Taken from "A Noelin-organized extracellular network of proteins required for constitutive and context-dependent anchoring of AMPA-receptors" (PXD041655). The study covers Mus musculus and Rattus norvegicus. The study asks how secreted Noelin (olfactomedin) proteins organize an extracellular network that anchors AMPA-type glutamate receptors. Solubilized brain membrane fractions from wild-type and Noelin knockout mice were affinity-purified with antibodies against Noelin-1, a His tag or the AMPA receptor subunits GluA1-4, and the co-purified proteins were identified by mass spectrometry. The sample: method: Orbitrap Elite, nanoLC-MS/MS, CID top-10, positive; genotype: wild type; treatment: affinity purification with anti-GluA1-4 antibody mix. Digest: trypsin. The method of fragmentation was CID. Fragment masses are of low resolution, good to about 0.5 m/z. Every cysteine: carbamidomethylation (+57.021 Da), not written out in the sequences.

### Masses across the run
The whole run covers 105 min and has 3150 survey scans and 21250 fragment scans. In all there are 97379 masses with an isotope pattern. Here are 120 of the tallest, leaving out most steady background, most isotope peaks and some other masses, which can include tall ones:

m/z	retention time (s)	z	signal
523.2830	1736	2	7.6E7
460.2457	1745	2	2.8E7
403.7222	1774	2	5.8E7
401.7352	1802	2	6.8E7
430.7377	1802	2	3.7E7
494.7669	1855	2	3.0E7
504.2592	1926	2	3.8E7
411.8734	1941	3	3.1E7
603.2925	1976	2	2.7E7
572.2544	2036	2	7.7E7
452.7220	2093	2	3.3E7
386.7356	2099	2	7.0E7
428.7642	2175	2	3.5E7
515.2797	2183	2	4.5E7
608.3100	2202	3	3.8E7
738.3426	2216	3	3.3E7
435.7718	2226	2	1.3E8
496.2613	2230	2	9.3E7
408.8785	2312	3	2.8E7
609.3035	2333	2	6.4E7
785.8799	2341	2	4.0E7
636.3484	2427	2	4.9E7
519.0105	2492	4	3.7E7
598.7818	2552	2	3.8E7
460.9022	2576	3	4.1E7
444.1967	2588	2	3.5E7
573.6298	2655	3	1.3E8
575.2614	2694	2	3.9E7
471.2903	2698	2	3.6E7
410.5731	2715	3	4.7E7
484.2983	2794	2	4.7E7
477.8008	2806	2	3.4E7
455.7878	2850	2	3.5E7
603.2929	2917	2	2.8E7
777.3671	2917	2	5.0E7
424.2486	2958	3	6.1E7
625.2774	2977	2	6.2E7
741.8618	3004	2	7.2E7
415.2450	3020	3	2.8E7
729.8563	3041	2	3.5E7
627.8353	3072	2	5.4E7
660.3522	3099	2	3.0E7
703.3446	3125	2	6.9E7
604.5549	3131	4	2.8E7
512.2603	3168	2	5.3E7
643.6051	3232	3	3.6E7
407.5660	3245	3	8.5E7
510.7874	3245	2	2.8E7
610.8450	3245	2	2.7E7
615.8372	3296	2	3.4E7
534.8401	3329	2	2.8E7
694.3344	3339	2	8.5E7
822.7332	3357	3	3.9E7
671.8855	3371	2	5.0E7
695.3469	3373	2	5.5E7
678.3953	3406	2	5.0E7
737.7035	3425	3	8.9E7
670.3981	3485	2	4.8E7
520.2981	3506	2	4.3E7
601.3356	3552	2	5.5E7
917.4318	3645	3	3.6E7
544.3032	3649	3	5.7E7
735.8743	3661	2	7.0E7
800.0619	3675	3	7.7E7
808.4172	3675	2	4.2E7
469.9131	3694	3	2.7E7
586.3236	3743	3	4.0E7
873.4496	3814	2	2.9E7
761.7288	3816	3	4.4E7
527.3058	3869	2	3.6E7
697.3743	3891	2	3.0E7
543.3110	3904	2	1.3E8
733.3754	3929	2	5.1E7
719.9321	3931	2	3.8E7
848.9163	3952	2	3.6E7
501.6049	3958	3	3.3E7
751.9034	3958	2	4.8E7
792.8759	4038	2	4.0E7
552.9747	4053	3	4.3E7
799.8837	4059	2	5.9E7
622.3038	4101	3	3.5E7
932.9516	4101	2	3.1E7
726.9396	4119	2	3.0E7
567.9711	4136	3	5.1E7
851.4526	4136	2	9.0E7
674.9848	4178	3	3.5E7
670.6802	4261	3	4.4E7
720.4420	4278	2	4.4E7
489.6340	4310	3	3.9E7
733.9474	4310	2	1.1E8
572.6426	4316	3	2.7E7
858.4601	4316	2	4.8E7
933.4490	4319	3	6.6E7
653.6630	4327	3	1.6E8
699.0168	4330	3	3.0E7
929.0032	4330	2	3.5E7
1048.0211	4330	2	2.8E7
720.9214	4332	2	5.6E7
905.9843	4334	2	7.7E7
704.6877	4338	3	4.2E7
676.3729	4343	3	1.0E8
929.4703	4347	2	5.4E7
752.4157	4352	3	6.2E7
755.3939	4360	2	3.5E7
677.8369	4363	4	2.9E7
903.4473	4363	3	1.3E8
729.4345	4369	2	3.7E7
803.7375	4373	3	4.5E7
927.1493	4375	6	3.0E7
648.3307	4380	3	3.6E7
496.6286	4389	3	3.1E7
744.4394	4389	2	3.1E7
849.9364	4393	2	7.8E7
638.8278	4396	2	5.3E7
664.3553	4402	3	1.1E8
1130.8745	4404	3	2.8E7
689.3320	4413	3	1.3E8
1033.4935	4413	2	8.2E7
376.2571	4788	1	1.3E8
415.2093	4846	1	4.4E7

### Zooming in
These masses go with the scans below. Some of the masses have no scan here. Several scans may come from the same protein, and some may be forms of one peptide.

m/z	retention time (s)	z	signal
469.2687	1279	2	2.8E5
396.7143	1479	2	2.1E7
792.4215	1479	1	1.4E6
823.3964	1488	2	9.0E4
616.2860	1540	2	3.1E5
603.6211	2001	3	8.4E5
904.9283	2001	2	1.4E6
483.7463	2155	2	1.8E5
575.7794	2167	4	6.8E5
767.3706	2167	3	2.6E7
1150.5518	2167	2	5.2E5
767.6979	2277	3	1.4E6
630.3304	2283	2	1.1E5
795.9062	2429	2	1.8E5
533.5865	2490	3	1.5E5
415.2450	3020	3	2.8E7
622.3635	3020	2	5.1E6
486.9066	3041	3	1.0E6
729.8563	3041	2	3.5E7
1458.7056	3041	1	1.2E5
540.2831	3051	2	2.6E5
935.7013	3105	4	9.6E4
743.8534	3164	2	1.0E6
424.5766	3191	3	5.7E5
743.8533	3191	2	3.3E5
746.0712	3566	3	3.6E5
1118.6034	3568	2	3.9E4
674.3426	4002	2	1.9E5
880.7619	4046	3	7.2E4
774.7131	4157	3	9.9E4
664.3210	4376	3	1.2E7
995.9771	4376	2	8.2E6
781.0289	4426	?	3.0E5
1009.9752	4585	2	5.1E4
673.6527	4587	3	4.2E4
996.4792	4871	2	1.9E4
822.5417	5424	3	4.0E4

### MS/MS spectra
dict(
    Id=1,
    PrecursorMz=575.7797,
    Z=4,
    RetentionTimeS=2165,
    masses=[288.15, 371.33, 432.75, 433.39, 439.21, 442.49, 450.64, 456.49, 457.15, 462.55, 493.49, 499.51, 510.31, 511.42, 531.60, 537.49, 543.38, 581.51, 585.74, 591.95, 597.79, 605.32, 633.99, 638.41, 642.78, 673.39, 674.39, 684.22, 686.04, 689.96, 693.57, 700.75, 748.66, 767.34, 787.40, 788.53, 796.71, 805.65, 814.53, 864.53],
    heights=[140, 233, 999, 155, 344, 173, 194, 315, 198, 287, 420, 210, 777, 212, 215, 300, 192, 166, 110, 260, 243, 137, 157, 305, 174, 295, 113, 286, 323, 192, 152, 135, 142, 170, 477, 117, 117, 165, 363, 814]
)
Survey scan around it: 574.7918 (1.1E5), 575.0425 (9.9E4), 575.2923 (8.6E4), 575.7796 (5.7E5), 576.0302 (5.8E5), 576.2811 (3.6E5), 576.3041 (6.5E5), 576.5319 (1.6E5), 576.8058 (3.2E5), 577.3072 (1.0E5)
Rank 1: NTQNFKPAPATNTQNYATYR
Estimated probability: 99%
Source protein: Glutamate receptor 3 (Gria3, Q9Z2W9)
Fragment assignments: 510.31: y4 | 787.40: y6 | 814.53: b15^2 | 439.21: y3 | 673.39: y5 | 511.42: y4 13C | 642.78: b12^2 or y11-H2O^2 | 805.65: b15-H2O^2 | 633.99: b12-H2O^2 | 693.57: b13^2 | 605.32: b5 | 700.75: y12^2 | 788.53: y6 13C | 674.39: y5 13C | 585.74: b11^2

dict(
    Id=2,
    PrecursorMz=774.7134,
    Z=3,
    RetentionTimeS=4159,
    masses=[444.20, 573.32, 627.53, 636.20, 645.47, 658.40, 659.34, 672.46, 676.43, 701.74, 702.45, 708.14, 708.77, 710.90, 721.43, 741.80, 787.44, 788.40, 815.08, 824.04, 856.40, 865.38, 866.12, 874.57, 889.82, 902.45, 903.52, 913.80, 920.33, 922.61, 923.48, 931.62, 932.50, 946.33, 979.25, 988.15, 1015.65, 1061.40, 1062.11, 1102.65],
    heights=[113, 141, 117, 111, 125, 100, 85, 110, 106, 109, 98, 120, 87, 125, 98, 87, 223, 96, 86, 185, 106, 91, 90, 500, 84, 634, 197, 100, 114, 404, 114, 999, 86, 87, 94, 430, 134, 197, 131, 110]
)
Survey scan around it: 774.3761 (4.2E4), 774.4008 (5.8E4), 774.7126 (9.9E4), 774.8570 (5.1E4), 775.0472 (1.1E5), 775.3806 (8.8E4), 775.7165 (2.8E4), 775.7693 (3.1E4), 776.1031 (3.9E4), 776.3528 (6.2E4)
Rank 1: EAFLNTEDKGDSLDS[Formyl]VEALIK
Estimated probability: 90%
Source protein: Spectrin alpha chain, non-erythrocytic 1 (Sptan1, P16546)
Fragment assignments: 931.62: y17^2 | 902.45: y8 | 874.57: y16^2 | 988.15: y18^2 | 922.61: y17-H2O^2 | 787.44: y7 | 1061.40: y19^2 | 903.52: y8 13C | 824.04: y15^2 | 573.32: y5 | 1015.65: y9 | 645.47: b12-H2O^2 | 710.90: b13^2 | 920.33: b8 | 444.20: y4 | 1102.65: y10 | 672.46: y6 | 701.74: y13^2 or b13-H2O^2 | 676.43: b6 | 658.40: b6-H2O | 788.40: y7 13C

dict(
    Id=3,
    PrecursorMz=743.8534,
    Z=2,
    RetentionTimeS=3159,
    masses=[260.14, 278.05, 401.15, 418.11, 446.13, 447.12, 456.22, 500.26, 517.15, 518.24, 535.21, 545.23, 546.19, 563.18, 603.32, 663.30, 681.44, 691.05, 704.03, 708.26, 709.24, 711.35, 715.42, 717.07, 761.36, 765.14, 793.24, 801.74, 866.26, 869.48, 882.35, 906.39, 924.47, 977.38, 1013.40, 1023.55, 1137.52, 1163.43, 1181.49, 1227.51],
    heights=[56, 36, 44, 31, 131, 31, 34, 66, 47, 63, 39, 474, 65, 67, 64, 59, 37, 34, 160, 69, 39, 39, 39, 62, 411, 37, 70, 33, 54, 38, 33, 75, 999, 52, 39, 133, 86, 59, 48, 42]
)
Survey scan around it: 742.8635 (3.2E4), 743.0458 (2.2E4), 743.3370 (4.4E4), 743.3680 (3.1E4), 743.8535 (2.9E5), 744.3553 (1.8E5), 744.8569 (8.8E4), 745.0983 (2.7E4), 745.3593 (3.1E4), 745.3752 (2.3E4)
Rank 1: EGYNVYGTES[Formyl]VKI
Estimated probability: 85%
Source protein: Glutamate receptor 3 (Gria3, Q9Z2W9)
Fragment assignments: 924.47: y8 | 545.23: b5-H2O | 761.36: y7 | 1023.55: y9 | 446.13: b4-H2O | 1137.52: y10 | 906.39: y8-H2O | 708.26: b6-H2O | 563.18: b5 | 603.32: y5 | 260.14: y2 | 866.26: b8-H2O | 1227.51: b11 | 535.21: a5 | 1013.40: b9 | 456.22: y4-H2O

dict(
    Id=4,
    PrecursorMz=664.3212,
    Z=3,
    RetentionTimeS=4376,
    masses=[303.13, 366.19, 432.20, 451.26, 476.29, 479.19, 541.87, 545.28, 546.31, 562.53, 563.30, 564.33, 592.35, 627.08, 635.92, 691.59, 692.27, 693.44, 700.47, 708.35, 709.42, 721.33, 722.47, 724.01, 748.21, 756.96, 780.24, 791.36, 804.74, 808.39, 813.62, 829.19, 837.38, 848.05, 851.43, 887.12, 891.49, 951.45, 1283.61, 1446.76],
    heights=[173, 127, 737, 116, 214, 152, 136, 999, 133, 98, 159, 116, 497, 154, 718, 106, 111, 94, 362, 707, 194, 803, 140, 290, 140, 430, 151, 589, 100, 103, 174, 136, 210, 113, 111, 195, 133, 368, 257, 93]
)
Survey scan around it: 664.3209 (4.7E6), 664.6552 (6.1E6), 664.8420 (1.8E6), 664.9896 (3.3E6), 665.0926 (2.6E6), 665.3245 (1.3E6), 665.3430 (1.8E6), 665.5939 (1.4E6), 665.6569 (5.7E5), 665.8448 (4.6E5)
Rank 1: FAFLLESTMNEYIEQR
Estimated probability: 99%
Source protein: Glutamate receptor 3 (Gria3, Q9Z2W9) (or a close relative)
Fragment assignments: 545.28: y4 | 721.33: b6 | 432.20: y3 | 635.92: y10^2 | 708.35: y5 | 592.35: b5 or y9^2 | 756.96: y12^2 | 951.45: y7 | 700.47: y11^2 | 724.01: b12^2 | 1283.61: b11 | 476.29: y7^2 | 837.38: y6 | 887.12: y14^2 | 709.42: y5 13C | 813.62: y13^2 | 303.13: y2 | 479.19: b4 | 780.24: b13^2 | 722.47: b6 13C | 541.87: y8^2 | 546.31: y4 13C | 891.49: b8-H2O | 366.19: b3 | 451.26: a4 | 808.39: b7 | 1446.76: b12

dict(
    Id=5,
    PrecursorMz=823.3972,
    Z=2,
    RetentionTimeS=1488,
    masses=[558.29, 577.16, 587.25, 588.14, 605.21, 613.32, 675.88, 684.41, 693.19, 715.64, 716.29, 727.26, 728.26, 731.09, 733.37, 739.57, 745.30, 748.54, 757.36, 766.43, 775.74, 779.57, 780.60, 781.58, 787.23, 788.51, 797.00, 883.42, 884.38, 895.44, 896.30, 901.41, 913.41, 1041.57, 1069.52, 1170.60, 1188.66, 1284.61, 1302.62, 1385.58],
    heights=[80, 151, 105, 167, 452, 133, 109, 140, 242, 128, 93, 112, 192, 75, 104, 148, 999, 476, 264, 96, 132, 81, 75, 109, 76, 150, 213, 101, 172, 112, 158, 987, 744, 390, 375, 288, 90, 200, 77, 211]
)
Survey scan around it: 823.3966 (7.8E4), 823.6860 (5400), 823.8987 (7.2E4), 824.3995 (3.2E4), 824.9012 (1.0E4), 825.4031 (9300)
Rank 1: NTQNFKPAPATNTQN
Estimated probability: 99%
Source protein: Glutamate receptor 3 (Gria3, Q9Z2W9)
Fragment assignments: 745.30: y7 | 901.41: b8 | 913.41: y9 | 605.21: b5 | 1041.57: y10 | 1069.52: b10 | 1170.60: b11 | 757.36: b14^2 or y14-H2O^2 | 1385.58: b13 | 1284.61: b12 | 728.26: y7-NH3 | 884.38: b8-NH3 | 588.14: b5-NH3 | 577.16: y5 or a5 | 727.26: y7-H2O | 895.44: y9-H2O | 587.25: b5-H2O | 733.37: b6 | 883.42: b8-H2O | 766.43: y14^2 | 716.29: b6-NH3 | 1188.66: y11 | 1302.62: y12

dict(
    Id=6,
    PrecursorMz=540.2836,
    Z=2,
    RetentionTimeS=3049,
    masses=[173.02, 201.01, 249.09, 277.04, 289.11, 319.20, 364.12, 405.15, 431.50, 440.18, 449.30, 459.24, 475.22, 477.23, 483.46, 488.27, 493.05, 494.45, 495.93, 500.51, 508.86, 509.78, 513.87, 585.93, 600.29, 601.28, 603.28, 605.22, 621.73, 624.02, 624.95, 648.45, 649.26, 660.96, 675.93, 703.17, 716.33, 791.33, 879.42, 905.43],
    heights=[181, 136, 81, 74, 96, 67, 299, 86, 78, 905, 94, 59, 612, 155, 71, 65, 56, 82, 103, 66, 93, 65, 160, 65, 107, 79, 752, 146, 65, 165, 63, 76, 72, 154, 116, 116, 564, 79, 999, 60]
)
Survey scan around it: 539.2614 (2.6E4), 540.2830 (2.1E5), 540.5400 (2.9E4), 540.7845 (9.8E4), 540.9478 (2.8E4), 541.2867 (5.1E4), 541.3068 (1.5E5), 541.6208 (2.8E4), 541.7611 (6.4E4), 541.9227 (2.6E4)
Rank 1: SIYLQWNR
Estimated probability: 99%
Source protein: Leucine-rich repeat transmembrane neuronal protein 4 (Lrrtm4, Q80XG9)
Fragment assignments: 879.42: y6 | 440.18: y6^2 | 603.28: y4 | 475.22: y3 | 716.33: y5 | 364.12: b3 | 173.02: a2 | 477.23: b4 | 605.22: b5 | 201.01: b2 | 289.11: y2 | 791.33: b6 | 905.43: b7 | 459.24: b4-H2O

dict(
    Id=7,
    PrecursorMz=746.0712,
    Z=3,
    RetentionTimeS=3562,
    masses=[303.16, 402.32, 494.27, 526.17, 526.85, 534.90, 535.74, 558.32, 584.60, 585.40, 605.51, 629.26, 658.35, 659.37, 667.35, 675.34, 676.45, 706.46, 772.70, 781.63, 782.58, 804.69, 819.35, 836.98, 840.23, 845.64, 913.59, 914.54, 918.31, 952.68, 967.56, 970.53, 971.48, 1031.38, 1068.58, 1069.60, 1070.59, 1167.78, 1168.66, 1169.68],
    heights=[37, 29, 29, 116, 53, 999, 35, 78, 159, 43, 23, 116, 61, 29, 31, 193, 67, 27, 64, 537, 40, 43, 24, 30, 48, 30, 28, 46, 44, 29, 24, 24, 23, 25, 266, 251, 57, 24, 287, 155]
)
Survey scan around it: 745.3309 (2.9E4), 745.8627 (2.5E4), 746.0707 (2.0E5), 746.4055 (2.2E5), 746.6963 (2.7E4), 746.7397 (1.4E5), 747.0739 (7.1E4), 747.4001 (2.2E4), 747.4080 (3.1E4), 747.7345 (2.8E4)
Rank 1: VGINYQPPTVVPGGDLARVQR
Estimated probability: 90%
Source protein: Tubulin alpha-1C chain (Tuba1c, Q6AYZ1, Rattus norvegicus)
Fragment assignments: 534.90: y10^2 | 781.63: y15^2 | 1168.66: b11 | 1068.58: y10 | 675.34: b6 | 584.60: y11^2 | 1169.68: b11 13C | 629.26: y5 | 558.32: y4 | 676.45: b6 13C | 658.35: b6-NH3 | 914.54: y8 | 303.16: y2 | 845.64: y16^2 | 402.32: y3 | 659.37: b6-NH3 13C | 1167.78: y11 | 970.53: b9 | 967.56: b19^2

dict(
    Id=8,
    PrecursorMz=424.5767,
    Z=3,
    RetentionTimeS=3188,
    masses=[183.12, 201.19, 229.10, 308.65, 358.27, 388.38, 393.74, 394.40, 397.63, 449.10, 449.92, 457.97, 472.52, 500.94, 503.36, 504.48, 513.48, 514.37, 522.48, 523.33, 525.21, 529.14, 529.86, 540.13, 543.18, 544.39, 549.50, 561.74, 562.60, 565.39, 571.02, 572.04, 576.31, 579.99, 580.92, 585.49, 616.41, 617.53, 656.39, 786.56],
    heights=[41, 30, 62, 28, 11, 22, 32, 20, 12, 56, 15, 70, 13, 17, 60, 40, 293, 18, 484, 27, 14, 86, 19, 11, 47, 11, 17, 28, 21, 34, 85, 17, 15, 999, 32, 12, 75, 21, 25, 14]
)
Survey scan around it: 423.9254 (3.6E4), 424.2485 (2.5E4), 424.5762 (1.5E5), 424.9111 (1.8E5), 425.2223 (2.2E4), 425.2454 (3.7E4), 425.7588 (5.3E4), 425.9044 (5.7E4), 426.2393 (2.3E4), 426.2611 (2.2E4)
Rank 1: LS[Formyl]EQGILDKLK
Estimated probability: 80%
Alternative assignments: [Formyl]-LSEQGILDKLK (confidence 10%)
Source protein: Glutamate receptor 3 (Gria3, Q9Z2W9)
Fragment assignments (first sequence): 579.99: y10^2 | 522.48: y9^2 | 513.48: y9-H2O^2 | 571.02: y10-H2O^2 | 616.41: y5 | 457.97: y8^2 | 229.10: b2 | 503.36: y4 | 543.18: b5 | 393.74: y7^2 | 201.19: a2 | 308.65: y5^2 | 656.39: b6 | 388.38: y3 | 617.53: y5 13C | 786.56: y7

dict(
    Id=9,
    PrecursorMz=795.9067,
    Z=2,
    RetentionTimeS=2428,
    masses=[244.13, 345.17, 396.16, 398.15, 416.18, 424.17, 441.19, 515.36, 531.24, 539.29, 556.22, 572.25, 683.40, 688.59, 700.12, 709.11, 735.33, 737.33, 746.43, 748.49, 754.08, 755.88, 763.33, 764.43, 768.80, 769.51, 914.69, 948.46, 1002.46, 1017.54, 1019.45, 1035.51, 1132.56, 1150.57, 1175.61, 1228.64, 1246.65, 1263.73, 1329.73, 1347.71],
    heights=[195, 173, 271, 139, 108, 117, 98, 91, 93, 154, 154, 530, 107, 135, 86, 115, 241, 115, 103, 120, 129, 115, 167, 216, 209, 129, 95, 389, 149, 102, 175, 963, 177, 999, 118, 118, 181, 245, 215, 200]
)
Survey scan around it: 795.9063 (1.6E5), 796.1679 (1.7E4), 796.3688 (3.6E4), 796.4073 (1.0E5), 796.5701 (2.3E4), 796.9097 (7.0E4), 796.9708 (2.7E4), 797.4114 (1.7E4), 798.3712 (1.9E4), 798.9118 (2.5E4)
Rank 1: VGGNLDSK[Formyl]GYGVATPK
Estimated probability: 80%
Alternative assignments: VGGNLDS[Formyl]KGYGVATPK (confidence 10%)
Source protein: Glutamate receptor 3 (Gria3, Q9Z2W9) (or a close relative)
Fragment assignments (first sequence): 1150.57: y11 | 1035.51: y10 | 572.25: y6 | 948.46: y9 | 1263.73: y12 | 735.33: y7 | 1347.71: b14 | 244.13: y2 | 1246.65: b13 | 1132.56: y11-H2O | 1019.45: b10 | 345.17: y3 | 556.22: b6 | 539.29: b6-NH3 | 1002.46: b10-NH3 | 398.15: y4-H2O | 1228.64: b13-H2O | 1175.61: b12 | 424.17: b5-NH3 | 737.33: y15-H2O^2 | 416.18: y4 | 746.43: y15^2 | 1017.54: y10-H2O | 441.19: b5 | 515.36: y5

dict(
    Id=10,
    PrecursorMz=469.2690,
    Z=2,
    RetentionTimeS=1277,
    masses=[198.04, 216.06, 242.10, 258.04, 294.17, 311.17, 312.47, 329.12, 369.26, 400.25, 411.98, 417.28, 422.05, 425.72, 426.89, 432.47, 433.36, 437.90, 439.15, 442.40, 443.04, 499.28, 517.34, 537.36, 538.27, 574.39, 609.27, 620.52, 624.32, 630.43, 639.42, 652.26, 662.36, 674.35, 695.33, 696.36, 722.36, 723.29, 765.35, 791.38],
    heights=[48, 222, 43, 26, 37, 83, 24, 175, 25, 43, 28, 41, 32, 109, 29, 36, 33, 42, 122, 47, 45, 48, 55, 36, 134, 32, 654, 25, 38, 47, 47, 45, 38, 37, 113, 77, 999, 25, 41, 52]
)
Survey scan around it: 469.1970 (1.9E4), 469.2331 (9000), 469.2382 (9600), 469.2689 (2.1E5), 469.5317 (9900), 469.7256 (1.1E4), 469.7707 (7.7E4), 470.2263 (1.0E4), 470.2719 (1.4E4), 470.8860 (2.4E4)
Rank 1: SKIAVYEK
Estimated probability: 99%
Source protein: Glutamate receptor 3 (Gria3, Q9Z2W9) (or a close relative)
Fragment assignments: 722.36: y6 | 609.27: y5 | 216.06: b2 | 329.12: b3 | 538.27: y4 | 439.15: y3 | 425.72: y7^2 | 311.17: b3-H2O | 791.38: b7 | 499.28: b5 | 198.04: b2-H2O | 400.25: b4 | 662.36: b6 | 258.04: y2-H2O | 723.29: y6 13C

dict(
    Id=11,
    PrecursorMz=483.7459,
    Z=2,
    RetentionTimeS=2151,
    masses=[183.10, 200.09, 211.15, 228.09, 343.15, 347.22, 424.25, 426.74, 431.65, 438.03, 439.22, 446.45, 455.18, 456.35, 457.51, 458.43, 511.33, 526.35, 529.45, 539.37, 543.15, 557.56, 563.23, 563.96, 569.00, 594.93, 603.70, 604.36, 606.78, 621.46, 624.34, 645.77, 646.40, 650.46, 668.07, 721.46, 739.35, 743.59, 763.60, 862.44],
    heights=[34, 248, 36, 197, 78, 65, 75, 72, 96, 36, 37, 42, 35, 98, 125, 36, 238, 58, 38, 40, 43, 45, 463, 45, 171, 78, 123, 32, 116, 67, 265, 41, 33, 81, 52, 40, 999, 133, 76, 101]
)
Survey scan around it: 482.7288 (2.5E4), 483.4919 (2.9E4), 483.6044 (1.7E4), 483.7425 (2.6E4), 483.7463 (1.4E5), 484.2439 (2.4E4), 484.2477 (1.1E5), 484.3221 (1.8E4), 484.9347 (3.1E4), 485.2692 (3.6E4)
Rank 1: NLDLSYNK
Estimated probability: 99%
Source protein: Leucine-rich repeat transmembrane neuronal protein 4 (Lrrtm4, Q80XG9)
Fragment assignments: 739.35: y6 | 624.34: y5 | 200.09: a2 | 511.33: y4 | 228.09: b2 | 456.35: b4 | 343.15: b3 | 424.25: y3 | 426.74: y7^2 | 526.35: b5-NH3 | 543.15: b5 | 721.46: y6-H2O | 439.22: b4-NH3 | 211.15: b2-NH3

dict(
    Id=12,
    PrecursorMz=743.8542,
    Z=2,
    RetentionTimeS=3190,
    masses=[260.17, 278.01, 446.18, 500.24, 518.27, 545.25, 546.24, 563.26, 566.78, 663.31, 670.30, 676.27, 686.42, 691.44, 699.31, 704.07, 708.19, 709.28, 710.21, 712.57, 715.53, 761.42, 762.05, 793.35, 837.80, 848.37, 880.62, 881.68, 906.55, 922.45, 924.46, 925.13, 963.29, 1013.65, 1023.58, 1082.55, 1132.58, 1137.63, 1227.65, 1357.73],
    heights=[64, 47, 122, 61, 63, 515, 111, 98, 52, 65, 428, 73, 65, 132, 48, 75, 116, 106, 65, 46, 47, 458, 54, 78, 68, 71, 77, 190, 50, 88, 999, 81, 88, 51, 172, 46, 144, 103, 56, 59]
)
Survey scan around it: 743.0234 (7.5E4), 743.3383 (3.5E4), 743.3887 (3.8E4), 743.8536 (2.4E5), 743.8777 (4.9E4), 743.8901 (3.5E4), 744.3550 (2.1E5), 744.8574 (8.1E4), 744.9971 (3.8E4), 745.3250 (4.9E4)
Same precursor as scan 3. The peaks in common include that scan's b5, b11, y2, y7, y8, y9 and y10.
Rank 1: EGYNVYGTES[Formyl]VKI
Estimated probability: 70%
Alternative assignments: EGYNVYGT[Formyl]ESVKI (confidence 15%)
Source protein: Glutamate receptor 3 (Gria3, Q9Z2W9)
Fragment assignments (first sequence): 924.46: y8 | 545.25: b5-H2O | 761.42: y7 | 670.30: y12-H2O^2 | 1023.58: y9 | 446.18: b4-H2O | 708.19: b6-H2O | 1137.63: y10 | 563.26: b5 | 686.42: y6-H2O | 260.17: y2 | 1357.73: y12 | 1227.65: b11 | 906.55: y8-H2O

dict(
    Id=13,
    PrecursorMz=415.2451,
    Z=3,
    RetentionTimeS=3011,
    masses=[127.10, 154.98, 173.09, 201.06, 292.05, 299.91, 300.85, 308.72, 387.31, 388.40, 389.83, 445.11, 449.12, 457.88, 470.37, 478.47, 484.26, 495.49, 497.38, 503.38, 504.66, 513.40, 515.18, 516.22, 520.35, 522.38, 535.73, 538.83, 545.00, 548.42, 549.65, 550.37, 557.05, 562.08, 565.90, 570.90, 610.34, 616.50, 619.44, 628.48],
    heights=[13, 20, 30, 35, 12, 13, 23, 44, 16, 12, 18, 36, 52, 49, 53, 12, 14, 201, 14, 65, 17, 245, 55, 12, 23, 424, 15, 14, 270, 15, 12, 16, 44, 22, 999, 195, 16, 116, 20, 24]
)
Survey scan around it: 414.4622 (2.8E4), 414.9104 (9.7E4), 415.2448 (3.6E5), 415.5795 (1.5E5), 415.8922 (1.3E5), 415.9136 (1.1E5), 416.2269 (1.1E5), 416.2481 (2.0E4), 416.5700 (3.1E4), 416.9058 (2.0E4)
Rank 1: LSEQGILDKLK
Estimated probability: 99%
Source protein: Glutamate receptor 3 (Gria3, Q9Z2W9)
Fragment assignments: 565.90: y10^2 | 522.38: y9^2 | 513.40: y9-H2O^2 | 616.50: y5 | 503.38: y4 | 515.18: b5 | 457.88: y8^2 | 308.72: y5^2 | 201.06: b2 | 173.09: a2 | 628.48: b6 | 516.22: b5 13C

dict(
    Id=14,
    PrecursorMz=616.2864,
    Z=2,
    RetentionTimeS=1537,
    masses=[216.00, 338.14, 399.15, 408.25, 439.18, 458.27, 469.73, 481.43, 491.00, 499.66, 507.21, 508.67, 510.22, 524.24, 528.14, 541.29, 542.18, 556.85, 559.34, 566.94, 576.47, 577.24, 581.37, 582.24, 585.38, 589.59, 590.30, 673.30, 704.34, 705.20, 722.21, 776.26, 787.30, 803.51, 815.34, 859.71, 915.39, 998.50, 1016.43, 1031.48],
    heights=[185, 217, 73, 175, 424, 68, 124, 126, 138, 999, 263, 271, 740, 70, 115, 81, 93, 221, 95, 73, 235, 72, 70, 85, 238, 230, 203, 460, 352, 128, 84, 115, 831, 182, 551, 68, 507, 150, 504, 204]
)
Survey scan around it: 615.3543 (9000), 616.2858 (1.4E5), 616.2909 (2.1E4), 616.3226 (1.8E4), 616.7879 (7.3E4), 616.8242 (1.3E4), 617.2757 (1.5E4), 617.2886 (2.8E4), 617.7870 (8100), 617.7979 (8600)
Relative to scan 1, this peptide measures about 1068.53 Da lighter. Shared peaks include scan 1's y3, y4, y5 and y6.
Rank 1: TNTQNYATYR
Estimated probability: 99%
Source protein: Glutamate receptor 3 (Gria3, Q9Z2W9)
Fragment assignments: 499.66: y8-H2O^2 | 787.30: y6 | 510.22: y4 | 915.39: y7 | 1016.43: y8 | 673.30: y5 | 439.18: y3 | 704.34: b6-H2O | 508.67: y8^2 | 556.85: y9-H2O^2 | 338.14: y2 | 216.00: b2 | 998.50: y8-H2O | 776.26: b7-NH3 | 559.34: b5 | 542.18: b5-NH3 | 722.21: b6 | 458.27: y7^2

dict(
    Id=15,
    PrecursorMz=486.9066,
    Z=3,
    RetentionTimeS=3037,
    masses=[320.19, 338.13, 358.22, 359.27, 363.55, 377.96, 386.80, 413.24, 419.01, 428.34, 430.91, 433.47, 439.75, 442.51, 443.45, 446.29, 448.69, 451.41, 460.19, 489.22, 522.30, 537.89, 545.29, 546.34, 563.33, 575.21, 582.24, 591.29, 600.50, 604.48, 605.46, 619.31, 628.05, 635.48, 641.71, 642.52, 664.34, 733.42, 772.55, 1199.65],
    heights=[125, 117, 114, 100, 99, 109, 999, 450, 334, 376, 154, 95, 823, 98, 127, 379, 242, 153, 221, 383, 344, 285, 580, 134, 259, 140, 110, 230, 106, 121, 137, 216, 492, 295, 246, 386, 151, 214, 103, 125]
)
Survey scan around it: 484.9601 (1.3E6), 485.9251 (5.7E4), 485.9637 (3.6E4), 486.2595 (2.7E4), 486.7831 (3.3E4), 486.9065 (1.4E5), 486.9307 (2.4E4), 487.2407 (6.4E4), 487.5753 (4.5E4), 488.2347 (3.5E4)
Relative to scan 3, the neutral mass is about 27.99 Da lighter. Shared peaks include scan 3's b5. Moved by the same mass: that scan's b11 to 1199.65, y5 to 575.21, y7 to 733.42.
Rank 1: EGYNVYGTESVKI
Estimated probability: 99%
Source protein: Glutamate receptor 3 (Gria3, Q9Z2W9)
Fragment assignments: 545.29: b5-H2O | 446.29: y4 | 563.33: b5 | 448.69: y8^2 | 591.29: b11-H2O^2 | 733.42: y7 | 664.34: b12^2 | 575.21: y5 | 546.34: b5-H2O 13C | 1199.65: b11 | 358.22: y7-H2O^2 | 600.50: b11^2 | 363.55: b6^2 | 442.51: b8^2

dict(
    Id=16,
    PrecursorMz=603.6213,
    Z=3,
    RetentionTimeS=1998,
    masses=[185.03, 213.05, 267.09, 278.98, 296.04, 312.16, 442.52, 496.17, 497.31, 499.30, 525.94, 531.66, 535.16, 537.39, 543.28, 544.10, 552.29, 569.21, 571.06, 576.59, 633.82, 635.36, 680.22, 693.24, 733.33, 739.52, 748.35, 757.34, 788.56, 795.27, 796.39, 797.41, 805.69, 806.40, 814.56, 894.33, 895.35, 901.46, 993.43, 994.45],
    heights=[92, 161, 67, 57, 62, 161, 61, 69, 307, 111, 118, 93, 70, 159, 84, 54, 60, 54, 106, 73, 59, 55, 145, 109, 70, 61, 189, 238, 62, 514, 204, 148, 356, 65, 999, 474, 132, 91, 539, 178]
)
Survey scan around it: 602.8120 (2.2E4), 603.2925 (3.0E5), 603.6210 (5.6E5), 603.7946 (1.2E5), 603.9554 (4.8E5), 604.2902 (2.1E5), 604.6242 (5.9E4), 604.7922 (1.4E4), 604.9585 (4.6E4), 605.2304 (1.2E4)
Compared with scan 1, this peptide measures about 491.25 Da lighter. Recurring here: that scan's b13^2 and b15^2. Shifted by that mass: that scan's y6 to 296.04 (y2 here).
Rank 1: NTQNFKPAPATNTQNY
Estimated probability: 99%
Source protein: Glutamate receptor 3 (Gria3, Q9Z2W9)
Fragment assignments: 814.56: b15^2 | 805.69: b15-H2O^2 | 757.34: b14^2 | 748.35: b14-H2O^2 | 693.24: b13^2 | 901.46: b8 | 535.16: b10^2 | 296.04: y2 | 788.56: y14-H2O^2 | 633.82: b12-H2O^2 | 278.98: y2-NH3

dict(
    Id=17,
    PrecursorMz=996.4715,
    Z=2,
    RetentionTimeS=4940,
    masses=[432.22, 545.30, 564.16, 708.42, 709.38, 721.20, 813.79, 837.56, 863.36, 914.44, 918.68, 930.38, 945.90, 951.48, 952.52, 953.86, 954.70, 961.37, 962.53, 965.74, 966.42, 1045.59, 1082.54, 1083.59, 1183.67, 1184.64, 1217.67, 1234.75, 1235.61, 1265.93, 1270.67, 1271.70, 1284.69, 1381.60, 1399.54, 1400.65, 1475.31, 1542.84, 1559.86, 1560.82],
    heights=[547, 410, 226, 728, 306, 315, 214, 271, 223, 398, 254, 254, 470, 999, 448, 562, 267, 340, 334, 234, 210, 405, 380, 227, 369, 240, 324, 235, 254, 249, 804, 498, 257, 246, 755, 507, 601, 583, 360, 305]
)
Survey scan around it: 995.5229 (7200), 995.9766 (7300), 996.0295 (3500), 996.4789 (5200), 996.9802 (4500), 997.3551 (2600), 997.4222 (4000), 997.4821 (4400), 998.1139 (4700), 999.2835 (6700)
Relative to scan 4, the neutral mass is about 0.99 Da heavier. Recurring here: scan 4's y3, y4, y5, y6 and y13^2.
Rank 1: FAFLLESTMN[Deamidated]EYIEQR
Estimated probability: 65%
Source protein: Glutamate receptor 3 (Gria3, Q9Z2W9) (or a close relative), if the peptide is right
Fragment assignments: 708.42: y5 | 432.22: y3 | 1400.65: y11 | 952.52: y7 | 545.30: y4 | 709.38: y5 13C | 837.56: y6 | 1284.69: b11 | 813.79: y13^2

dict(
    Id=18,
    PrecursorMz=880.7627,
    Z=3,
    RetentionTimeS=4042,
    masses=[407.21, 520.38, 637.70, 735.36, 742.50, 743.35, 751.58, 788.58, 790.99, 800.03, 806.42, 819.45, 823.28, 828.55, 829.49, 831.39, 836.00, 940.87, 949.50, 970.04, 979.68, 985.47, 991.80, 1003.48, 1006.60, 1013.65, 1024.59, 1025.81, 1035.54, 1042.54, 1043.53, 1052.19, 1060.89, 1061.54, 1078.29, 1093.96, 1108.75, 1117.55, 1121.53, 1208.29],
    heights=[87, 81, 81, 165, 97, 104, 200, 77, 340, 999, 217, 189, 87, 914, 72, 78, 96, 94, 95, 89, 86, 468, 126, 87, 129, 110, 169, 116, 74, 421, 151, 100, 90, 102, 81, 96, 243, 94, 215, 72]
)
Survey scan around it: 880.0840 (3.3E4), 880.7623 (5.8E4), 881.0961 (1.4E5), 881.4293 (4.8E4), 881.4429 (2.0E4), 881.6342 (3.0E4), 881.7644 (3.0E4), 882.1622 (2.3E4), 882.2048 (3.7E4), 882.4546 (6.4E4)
Rank 1: LTGDVEQELGPPPSVDEAANTLMTR
Estimated probability: 99%
Source protein: Tetratricopeptide repeat, ankyrin repeat and coiled-coil containing 2 (Tanc2, A0A0G2K9J0, Rattus norvegicus)
Fragment assignments: 800.03: y15^2 | 828.55: y16^2 | 985.47: b9 | 1042.54: b10 | 790.99: y15-H2O^2 | 1108.75: b22-H2O^2 | 806.42: y7 | 1121.53: y10 | 751.58: y14^2 or b15-H2O^2 | 819.45: y16-H2O^2 | 1024.59: b10-H2O | 735.36: y6 | 1043.53: b10 13C | 1006.60: y9 | 1013.65: y19^2 | 743.35: b7 | 1052.19: b21-H2O^2 | 742.50: y14-H2O^2 | 949.50: y18^2 | 1117.55: b22^2 | 1060.89: b21^2 | 407.21: y3 | 1078.29: y20^2 | 520.38: y4 | 788.58: y7-H2O

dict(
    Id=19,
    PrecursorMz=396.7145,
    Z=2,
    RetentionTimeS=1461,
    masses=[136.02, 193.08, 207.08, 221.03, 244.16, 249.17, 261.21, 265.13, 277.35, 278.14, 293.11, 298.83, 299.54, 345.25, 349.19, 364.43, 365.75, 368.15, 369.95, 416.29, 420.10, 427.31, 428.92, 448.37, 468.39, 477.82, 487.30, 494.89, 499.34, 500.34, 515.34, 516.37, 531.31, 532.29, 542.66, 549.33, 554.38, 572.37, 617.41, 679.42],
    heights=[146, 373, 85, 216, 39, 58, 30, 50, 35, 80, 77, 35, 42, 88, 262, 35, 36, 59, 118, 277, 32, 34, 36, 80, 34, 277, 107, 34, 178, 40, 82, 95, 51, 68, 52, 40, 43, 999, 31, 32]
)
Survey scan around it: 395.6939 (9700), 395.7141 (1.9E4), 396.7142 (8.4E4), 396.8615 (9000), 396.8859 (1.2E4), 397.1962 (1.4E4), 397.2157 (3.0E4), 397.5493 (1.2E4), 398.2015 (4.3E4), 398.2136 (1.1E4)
Rank 1: GYGVATPK
Estimated probability: 99%
Source protein: Glutamate receptor 3 (Gria3, Q9Z2W9) (or a close relative)
Fragment assignments: 572.37: y6 | 193.08: a2 | 416.29: y4 | 349.19: a4 | 221.03: b2 | 136.02: Y immonium | 345.25: y3 | 515.34: y5 | 448.37: b5 | 278.14: b3 | 531.31: b6-H2O | 554.38: y6-H2O | 549.33: b6 | 244.16: y2

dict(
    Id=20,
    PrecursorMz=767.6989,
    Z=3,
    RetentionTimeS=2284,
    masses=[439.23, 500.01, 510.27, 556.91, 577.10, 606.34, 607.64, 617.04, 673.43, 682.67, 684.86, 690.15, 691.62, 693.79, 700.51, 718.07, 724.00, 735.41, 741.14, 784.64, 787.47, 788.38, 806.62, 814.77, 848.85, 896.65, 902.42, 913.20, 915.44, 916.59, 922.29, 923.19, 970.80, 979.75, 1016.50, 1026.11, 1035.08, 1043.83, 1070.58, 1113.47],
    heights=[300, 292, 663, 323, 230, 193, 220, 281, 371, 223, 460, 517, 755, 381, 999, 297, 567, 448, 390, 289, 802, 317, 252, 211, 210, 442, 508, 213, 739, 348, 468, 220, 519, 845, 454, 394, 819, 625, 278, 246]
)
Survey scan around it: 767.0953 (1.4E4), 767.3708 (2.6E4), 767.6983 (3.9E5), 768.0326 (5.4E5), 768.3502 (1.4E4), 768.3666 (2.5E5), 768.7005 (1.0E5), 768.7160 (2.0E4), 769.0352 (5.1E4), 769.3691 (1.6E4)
Relative to scan 1, the neutral mass is about 0.99 Da heavier. Recurring here: that scan's b13^2, b15^2, y3, y4, y5, y6 and y12^2.
Rank 1: NTQN[Deamidated]FKPAPATNTQNYATYR
Estimated probability: 70%
Alternative assignments: N[Deamidated]TQNFKPAPATNTQNYATYR (confidence 10%); NTQ[Deamidated]NFKPAPATNTQNYATYR (confidence 10%)
Source protein: Glutamate receptor 3 (Gria3, Q9Z2W9)
Fragment assignments (first sequence): 700.51: y12^2 | 979.75: y17^2 | 787.47: y6 | 915.44: y7 | 510.27: y4 | 1043.83: y18^2 | 902.42: b8 | 922.29: y16^2 | 1016.50: y8 | 896.65: b16^2 | 693.79: b13^2 | 673.43: y5 | 916.59: y7 13C | 788.38: y6 13C | 439.23: y3 | 784.64: y14^2 | 1070.58: b10 | 1113.47: y9-NH3 | 913.20: y16-H2O^2 | 814.77: b15^2 | 848.85: y15^2 | 606.34: b5

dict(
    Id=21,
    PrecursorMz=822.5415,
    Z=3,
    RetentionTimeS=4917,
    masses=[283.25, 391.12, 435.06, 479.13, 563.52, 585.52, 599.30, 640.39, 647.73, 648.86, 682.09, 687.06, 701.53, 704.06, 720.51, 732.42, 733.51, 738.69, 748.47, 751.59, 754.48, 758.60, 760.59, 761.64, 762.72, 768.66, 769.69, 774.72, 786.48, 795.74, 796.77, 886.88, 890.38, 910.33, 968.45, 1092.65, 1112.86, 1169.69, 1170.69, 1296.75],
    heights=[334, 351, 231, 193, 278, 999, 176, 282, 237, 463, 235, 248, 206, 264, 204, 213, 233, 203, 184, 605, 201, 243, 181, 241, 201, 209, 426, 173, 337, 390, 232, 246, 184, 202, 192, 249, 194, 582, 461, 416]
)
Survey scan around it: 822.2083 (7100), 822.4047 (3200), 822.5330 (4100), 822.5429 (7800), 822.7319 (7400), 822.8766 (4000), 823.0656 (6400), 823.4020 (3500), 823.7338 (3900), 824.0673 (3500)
Rank 1: unidentified

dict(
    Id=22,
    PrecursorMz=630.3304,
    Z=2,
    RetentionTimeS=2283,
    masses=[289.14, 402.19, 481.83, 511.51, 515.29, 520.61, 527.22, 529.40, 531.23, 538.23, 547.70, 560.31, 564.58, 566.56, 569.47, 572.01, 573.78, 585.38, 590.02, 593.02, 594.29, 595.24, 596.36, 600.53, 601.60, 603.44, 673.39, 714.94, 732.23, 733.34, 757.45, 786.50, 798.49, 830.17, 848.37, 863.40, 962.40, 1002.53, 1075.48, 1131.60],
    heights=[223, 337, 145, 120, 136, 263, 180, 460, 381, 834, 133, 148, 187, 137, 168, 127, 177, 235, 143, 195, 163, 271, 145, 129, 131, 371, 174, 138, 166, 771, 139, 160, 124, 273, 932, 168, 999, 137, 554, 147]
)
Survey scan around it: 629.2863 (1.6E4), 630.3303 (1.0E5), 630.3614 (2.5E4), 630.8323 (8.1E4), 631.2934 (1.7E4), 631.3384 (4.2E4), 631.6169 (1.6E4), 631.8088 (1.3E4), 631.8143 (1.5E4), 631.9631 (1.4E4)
Rank 1: IALNDTTEINR
Estimated probability: 99%
Source protein: Voltage-dependent L-type calcium channel subunit alpha-1C (Cacna1c, Q01815)
Fragment assignments: 962.40: y8 | 848.37: y7 | 538.23: y9^2 | 733.34: y6 | 1075.48: y9 | 529.40: y9-H2O^2 | 531.23: y4 | 402.19: y3 | 289.14: y2 | 527.22: b5 | 573.78: y10^2 | 481.83: y8^2

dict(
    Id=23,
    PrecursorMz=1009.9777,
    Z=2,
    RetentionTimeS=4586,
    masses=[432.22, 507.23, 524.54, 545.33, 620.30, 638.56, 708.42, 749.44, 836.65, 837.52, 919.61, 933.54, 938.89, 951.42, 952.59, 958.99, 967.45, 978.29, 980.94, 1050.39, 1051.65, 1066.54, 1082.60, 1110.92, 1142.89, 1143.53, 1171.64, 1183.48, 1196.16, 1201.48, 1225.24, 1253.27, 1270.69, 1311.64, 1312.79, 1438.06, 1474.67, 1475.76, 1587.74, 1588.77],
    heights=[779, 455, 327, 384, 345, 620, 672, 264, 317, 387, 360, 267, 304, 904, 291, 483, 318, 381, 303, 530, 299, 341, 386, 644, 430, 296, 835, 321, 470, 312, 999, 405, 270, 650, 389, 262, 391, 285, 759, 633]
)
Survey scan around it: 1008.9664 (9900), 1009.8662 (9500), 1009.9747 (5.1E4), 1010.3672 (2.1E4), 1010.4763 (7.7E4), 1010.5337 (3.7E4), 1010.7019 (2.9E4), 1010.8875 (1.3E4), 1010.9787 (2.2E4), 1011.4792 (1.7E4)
Against scan 4, this peptide measures about 28.00 Da heavier. Shared peaks include scan 4's y3, y4, y5, y6 and y7. Shifted by that mass: scan 4's b4 to 507.23, b6 to 749.44, b11 to 1311.64, b12 to 1474.67.
Rank 1: [Formyl]-FAFLLESTMNEYIEQR
Estimated probability: 90%
Source protein: Glutamate receptor 3 (Gria3, Q9Z2W9) (or a close relative)
Fragment assignments: 951.42: y7 | 432.22: y3 | 1587.74: b13 | 708.42: y5 | 1311.64: b11 | 1588.77: b13 13C | 507.23: b4 | 1474.67: b12 | 1312.79: b11 13C | 837.52: y6 | 1082.60: y8 | 545.33: y4 | 620.30: b5 | 1183.48: y9 | 952.59: y7 13C | 1475.76: b12 13C | 1270.69: y10 | 933.54: y7-H2O | 749.44: b6

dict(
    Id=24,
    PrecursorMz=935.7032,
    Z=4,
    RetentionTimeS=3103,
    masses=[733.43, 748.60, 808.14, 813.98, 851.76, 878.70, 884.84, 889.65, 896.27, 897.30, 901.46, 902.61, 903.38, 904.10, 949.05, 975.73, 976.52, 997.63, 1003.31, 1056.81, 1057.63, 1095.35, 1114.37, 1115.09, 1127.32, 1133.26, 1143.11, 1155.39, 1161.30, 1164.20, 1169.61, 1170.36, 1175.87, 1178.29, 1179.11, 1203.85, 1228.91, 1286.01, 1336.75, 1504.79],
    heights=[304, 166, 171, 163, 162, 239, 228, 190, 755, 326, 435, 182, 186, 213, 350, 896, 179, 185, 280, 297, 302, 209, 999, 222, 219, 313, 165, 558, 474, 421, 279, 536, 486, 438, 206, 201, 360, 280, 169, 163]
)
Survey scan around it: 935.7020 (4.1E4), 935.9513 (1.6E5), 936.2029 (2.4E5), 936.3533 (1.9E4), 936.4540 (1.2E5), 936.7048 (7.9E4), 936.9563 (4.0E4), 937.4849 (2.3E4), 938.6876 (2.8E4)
Rank 1: NTQNFKPAPATNTQNYATYREGYNVYGTESVKI
Estimated probability: 99%
Source protein: Glutamate receptor 3 (Gria3, Q9Z2W9)
Fragment assignments: 1114.37: y19^2 | 975.73: y17^2 | 896.27: b16^2 or y8 | 1175.87: y31^3 | 1161.30: b31^3 | 1178.29: y20^2 | 901.46: b8 | 1228.91: y21^2 | 949.05: b25^3 | 733.43: y7 | 1286.01: y22^2 | 1003.31: y27^3 or b26^3 | 889.65: y15^2 | 902.61: b8 13C | 808.14: y14^2

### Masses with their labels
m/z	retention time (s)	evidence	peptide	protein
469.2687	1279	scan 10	SKIAVYEK	Gria3 (or a close relative)
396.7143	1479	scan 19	GYGVATPK	Gria3 (or a close relative)
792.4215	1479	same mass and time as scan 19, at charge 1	GYGVATPK	Gria3 (or a close relative)
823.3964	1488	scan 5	NTQNFKPAPATNTQN	Gria3
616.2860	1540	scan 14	TNTQNYATYR	Gria3
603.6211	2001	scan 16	NTQNFKPAPATNTQNY	Gria3
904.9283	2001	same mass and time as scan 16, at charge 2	NTQNFKPAPATNTQNY	Gria3
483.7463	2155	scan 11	NLDLSYNK	Lrrtm4
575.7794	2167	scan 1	NTQNFKPAPATNTQNYATYR	Gria3
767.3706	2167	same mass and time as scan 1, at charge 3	NTQNFKPAPATNTQNYATYR	Gria3
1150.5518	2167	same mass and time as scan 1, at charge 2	NTQNFKPAPATNTQNYATYR	Gria3
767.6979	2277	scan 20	NTQN[Deamidated]FKPAPATNTQNYATYR (site uncertain)	Gria3
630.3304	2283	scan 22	IALNDTTEINR	Cacna1c
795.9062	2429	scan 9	VGGNLDSK[Formyl]GYGVATPK (site uncertain)	Gria3 (or a close relative)
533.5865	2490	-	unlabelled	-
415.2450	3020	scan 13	LSEQGILDKLK	Gria3
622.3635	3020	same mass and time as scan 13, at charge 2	LSEQGILDKLK	Gria3
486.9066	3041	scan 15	EGYNVYGTESVKI	Gria3
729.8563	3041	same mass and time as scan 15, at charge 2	EGYNVYGTESVKI	Gria3
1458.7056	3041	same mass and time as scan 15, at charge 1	EGYNVYGTESVKI	Gria3
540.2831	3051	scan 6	SIYLQWNR	Lrrtm4
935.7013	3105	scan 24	NTQNFKPAPATNTQNYATYREGYNVYGTESVKI	Gria3
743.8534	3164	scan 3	EGYNVYGTES[Formyl]VKI	Gria3
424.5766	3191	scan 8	LS[Formyl]EQGILDKLK (site uncertain)	Gria3
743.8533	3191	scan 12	EGYNVYGTES[Formyl]VKI (site uncertain)	Gria3
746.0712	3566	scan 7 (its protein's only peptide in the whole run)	VGINYQPPTVVPGGDLARVQR	Tuba1c (rests on one peptide)
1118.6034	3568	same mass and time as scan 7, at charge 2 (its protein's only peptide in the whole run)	VGINYQPPTVVPGGDLARVQR	Tuba1c (rests on one peptide)
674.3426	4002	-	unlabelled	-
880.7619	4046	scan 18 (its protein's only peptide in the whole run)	LTGDVEQELGPPPSVDEAANTLMTR	Tanc2 (rests on one peptide)
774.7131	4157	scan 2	EAFLNTEDKGDSLDS[Formyl]VEALIK	Sptan1
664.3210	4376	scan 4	FAFLLESTMNEYIEQR	Gria3 (or a close relative)
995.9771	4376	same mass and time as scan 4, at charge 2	FAFLLESTMNEYIEQR	Gria3 (or a close relative)
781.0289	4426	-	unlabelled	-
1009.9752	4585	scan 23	[Formyl]-FAFLLESTMNEYIEQR	Gria3 (or a close relative)
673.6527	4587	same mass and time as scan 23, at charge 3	[Formyl]-FAFLLESTMNEYIEQR	Gria3 (or a close relative)
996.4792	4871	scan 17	FAFLLESTMN[Deamidated]EYIEQR (uncertain)	Gria3 (or a close relative), if the peptide is right
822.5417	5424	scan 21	unlabelled	-

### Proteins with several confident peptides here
- Scans 1, 3, 4, 5, 8, 9, 10, 12, 13, 14, 15, 16, 19, 20, 23 and 24: 11 peptides of Glutamate receptor 3 (Gria3, Q9Z2W9). These scans cover residues 688-695, 726-741, 749-764, 779-789 and 856-888 of its 888 residues. 4 of the peptides could also come from a close relative. Scan 17 may belong here too.
- Scans 6 and 11: 2 peptides of Leucine-rich repeat transmembrane neuronal protein 4 (Lrrtm4, Q80XG9). These scans cover residues 137-144 and 233-240 of its 590 residues.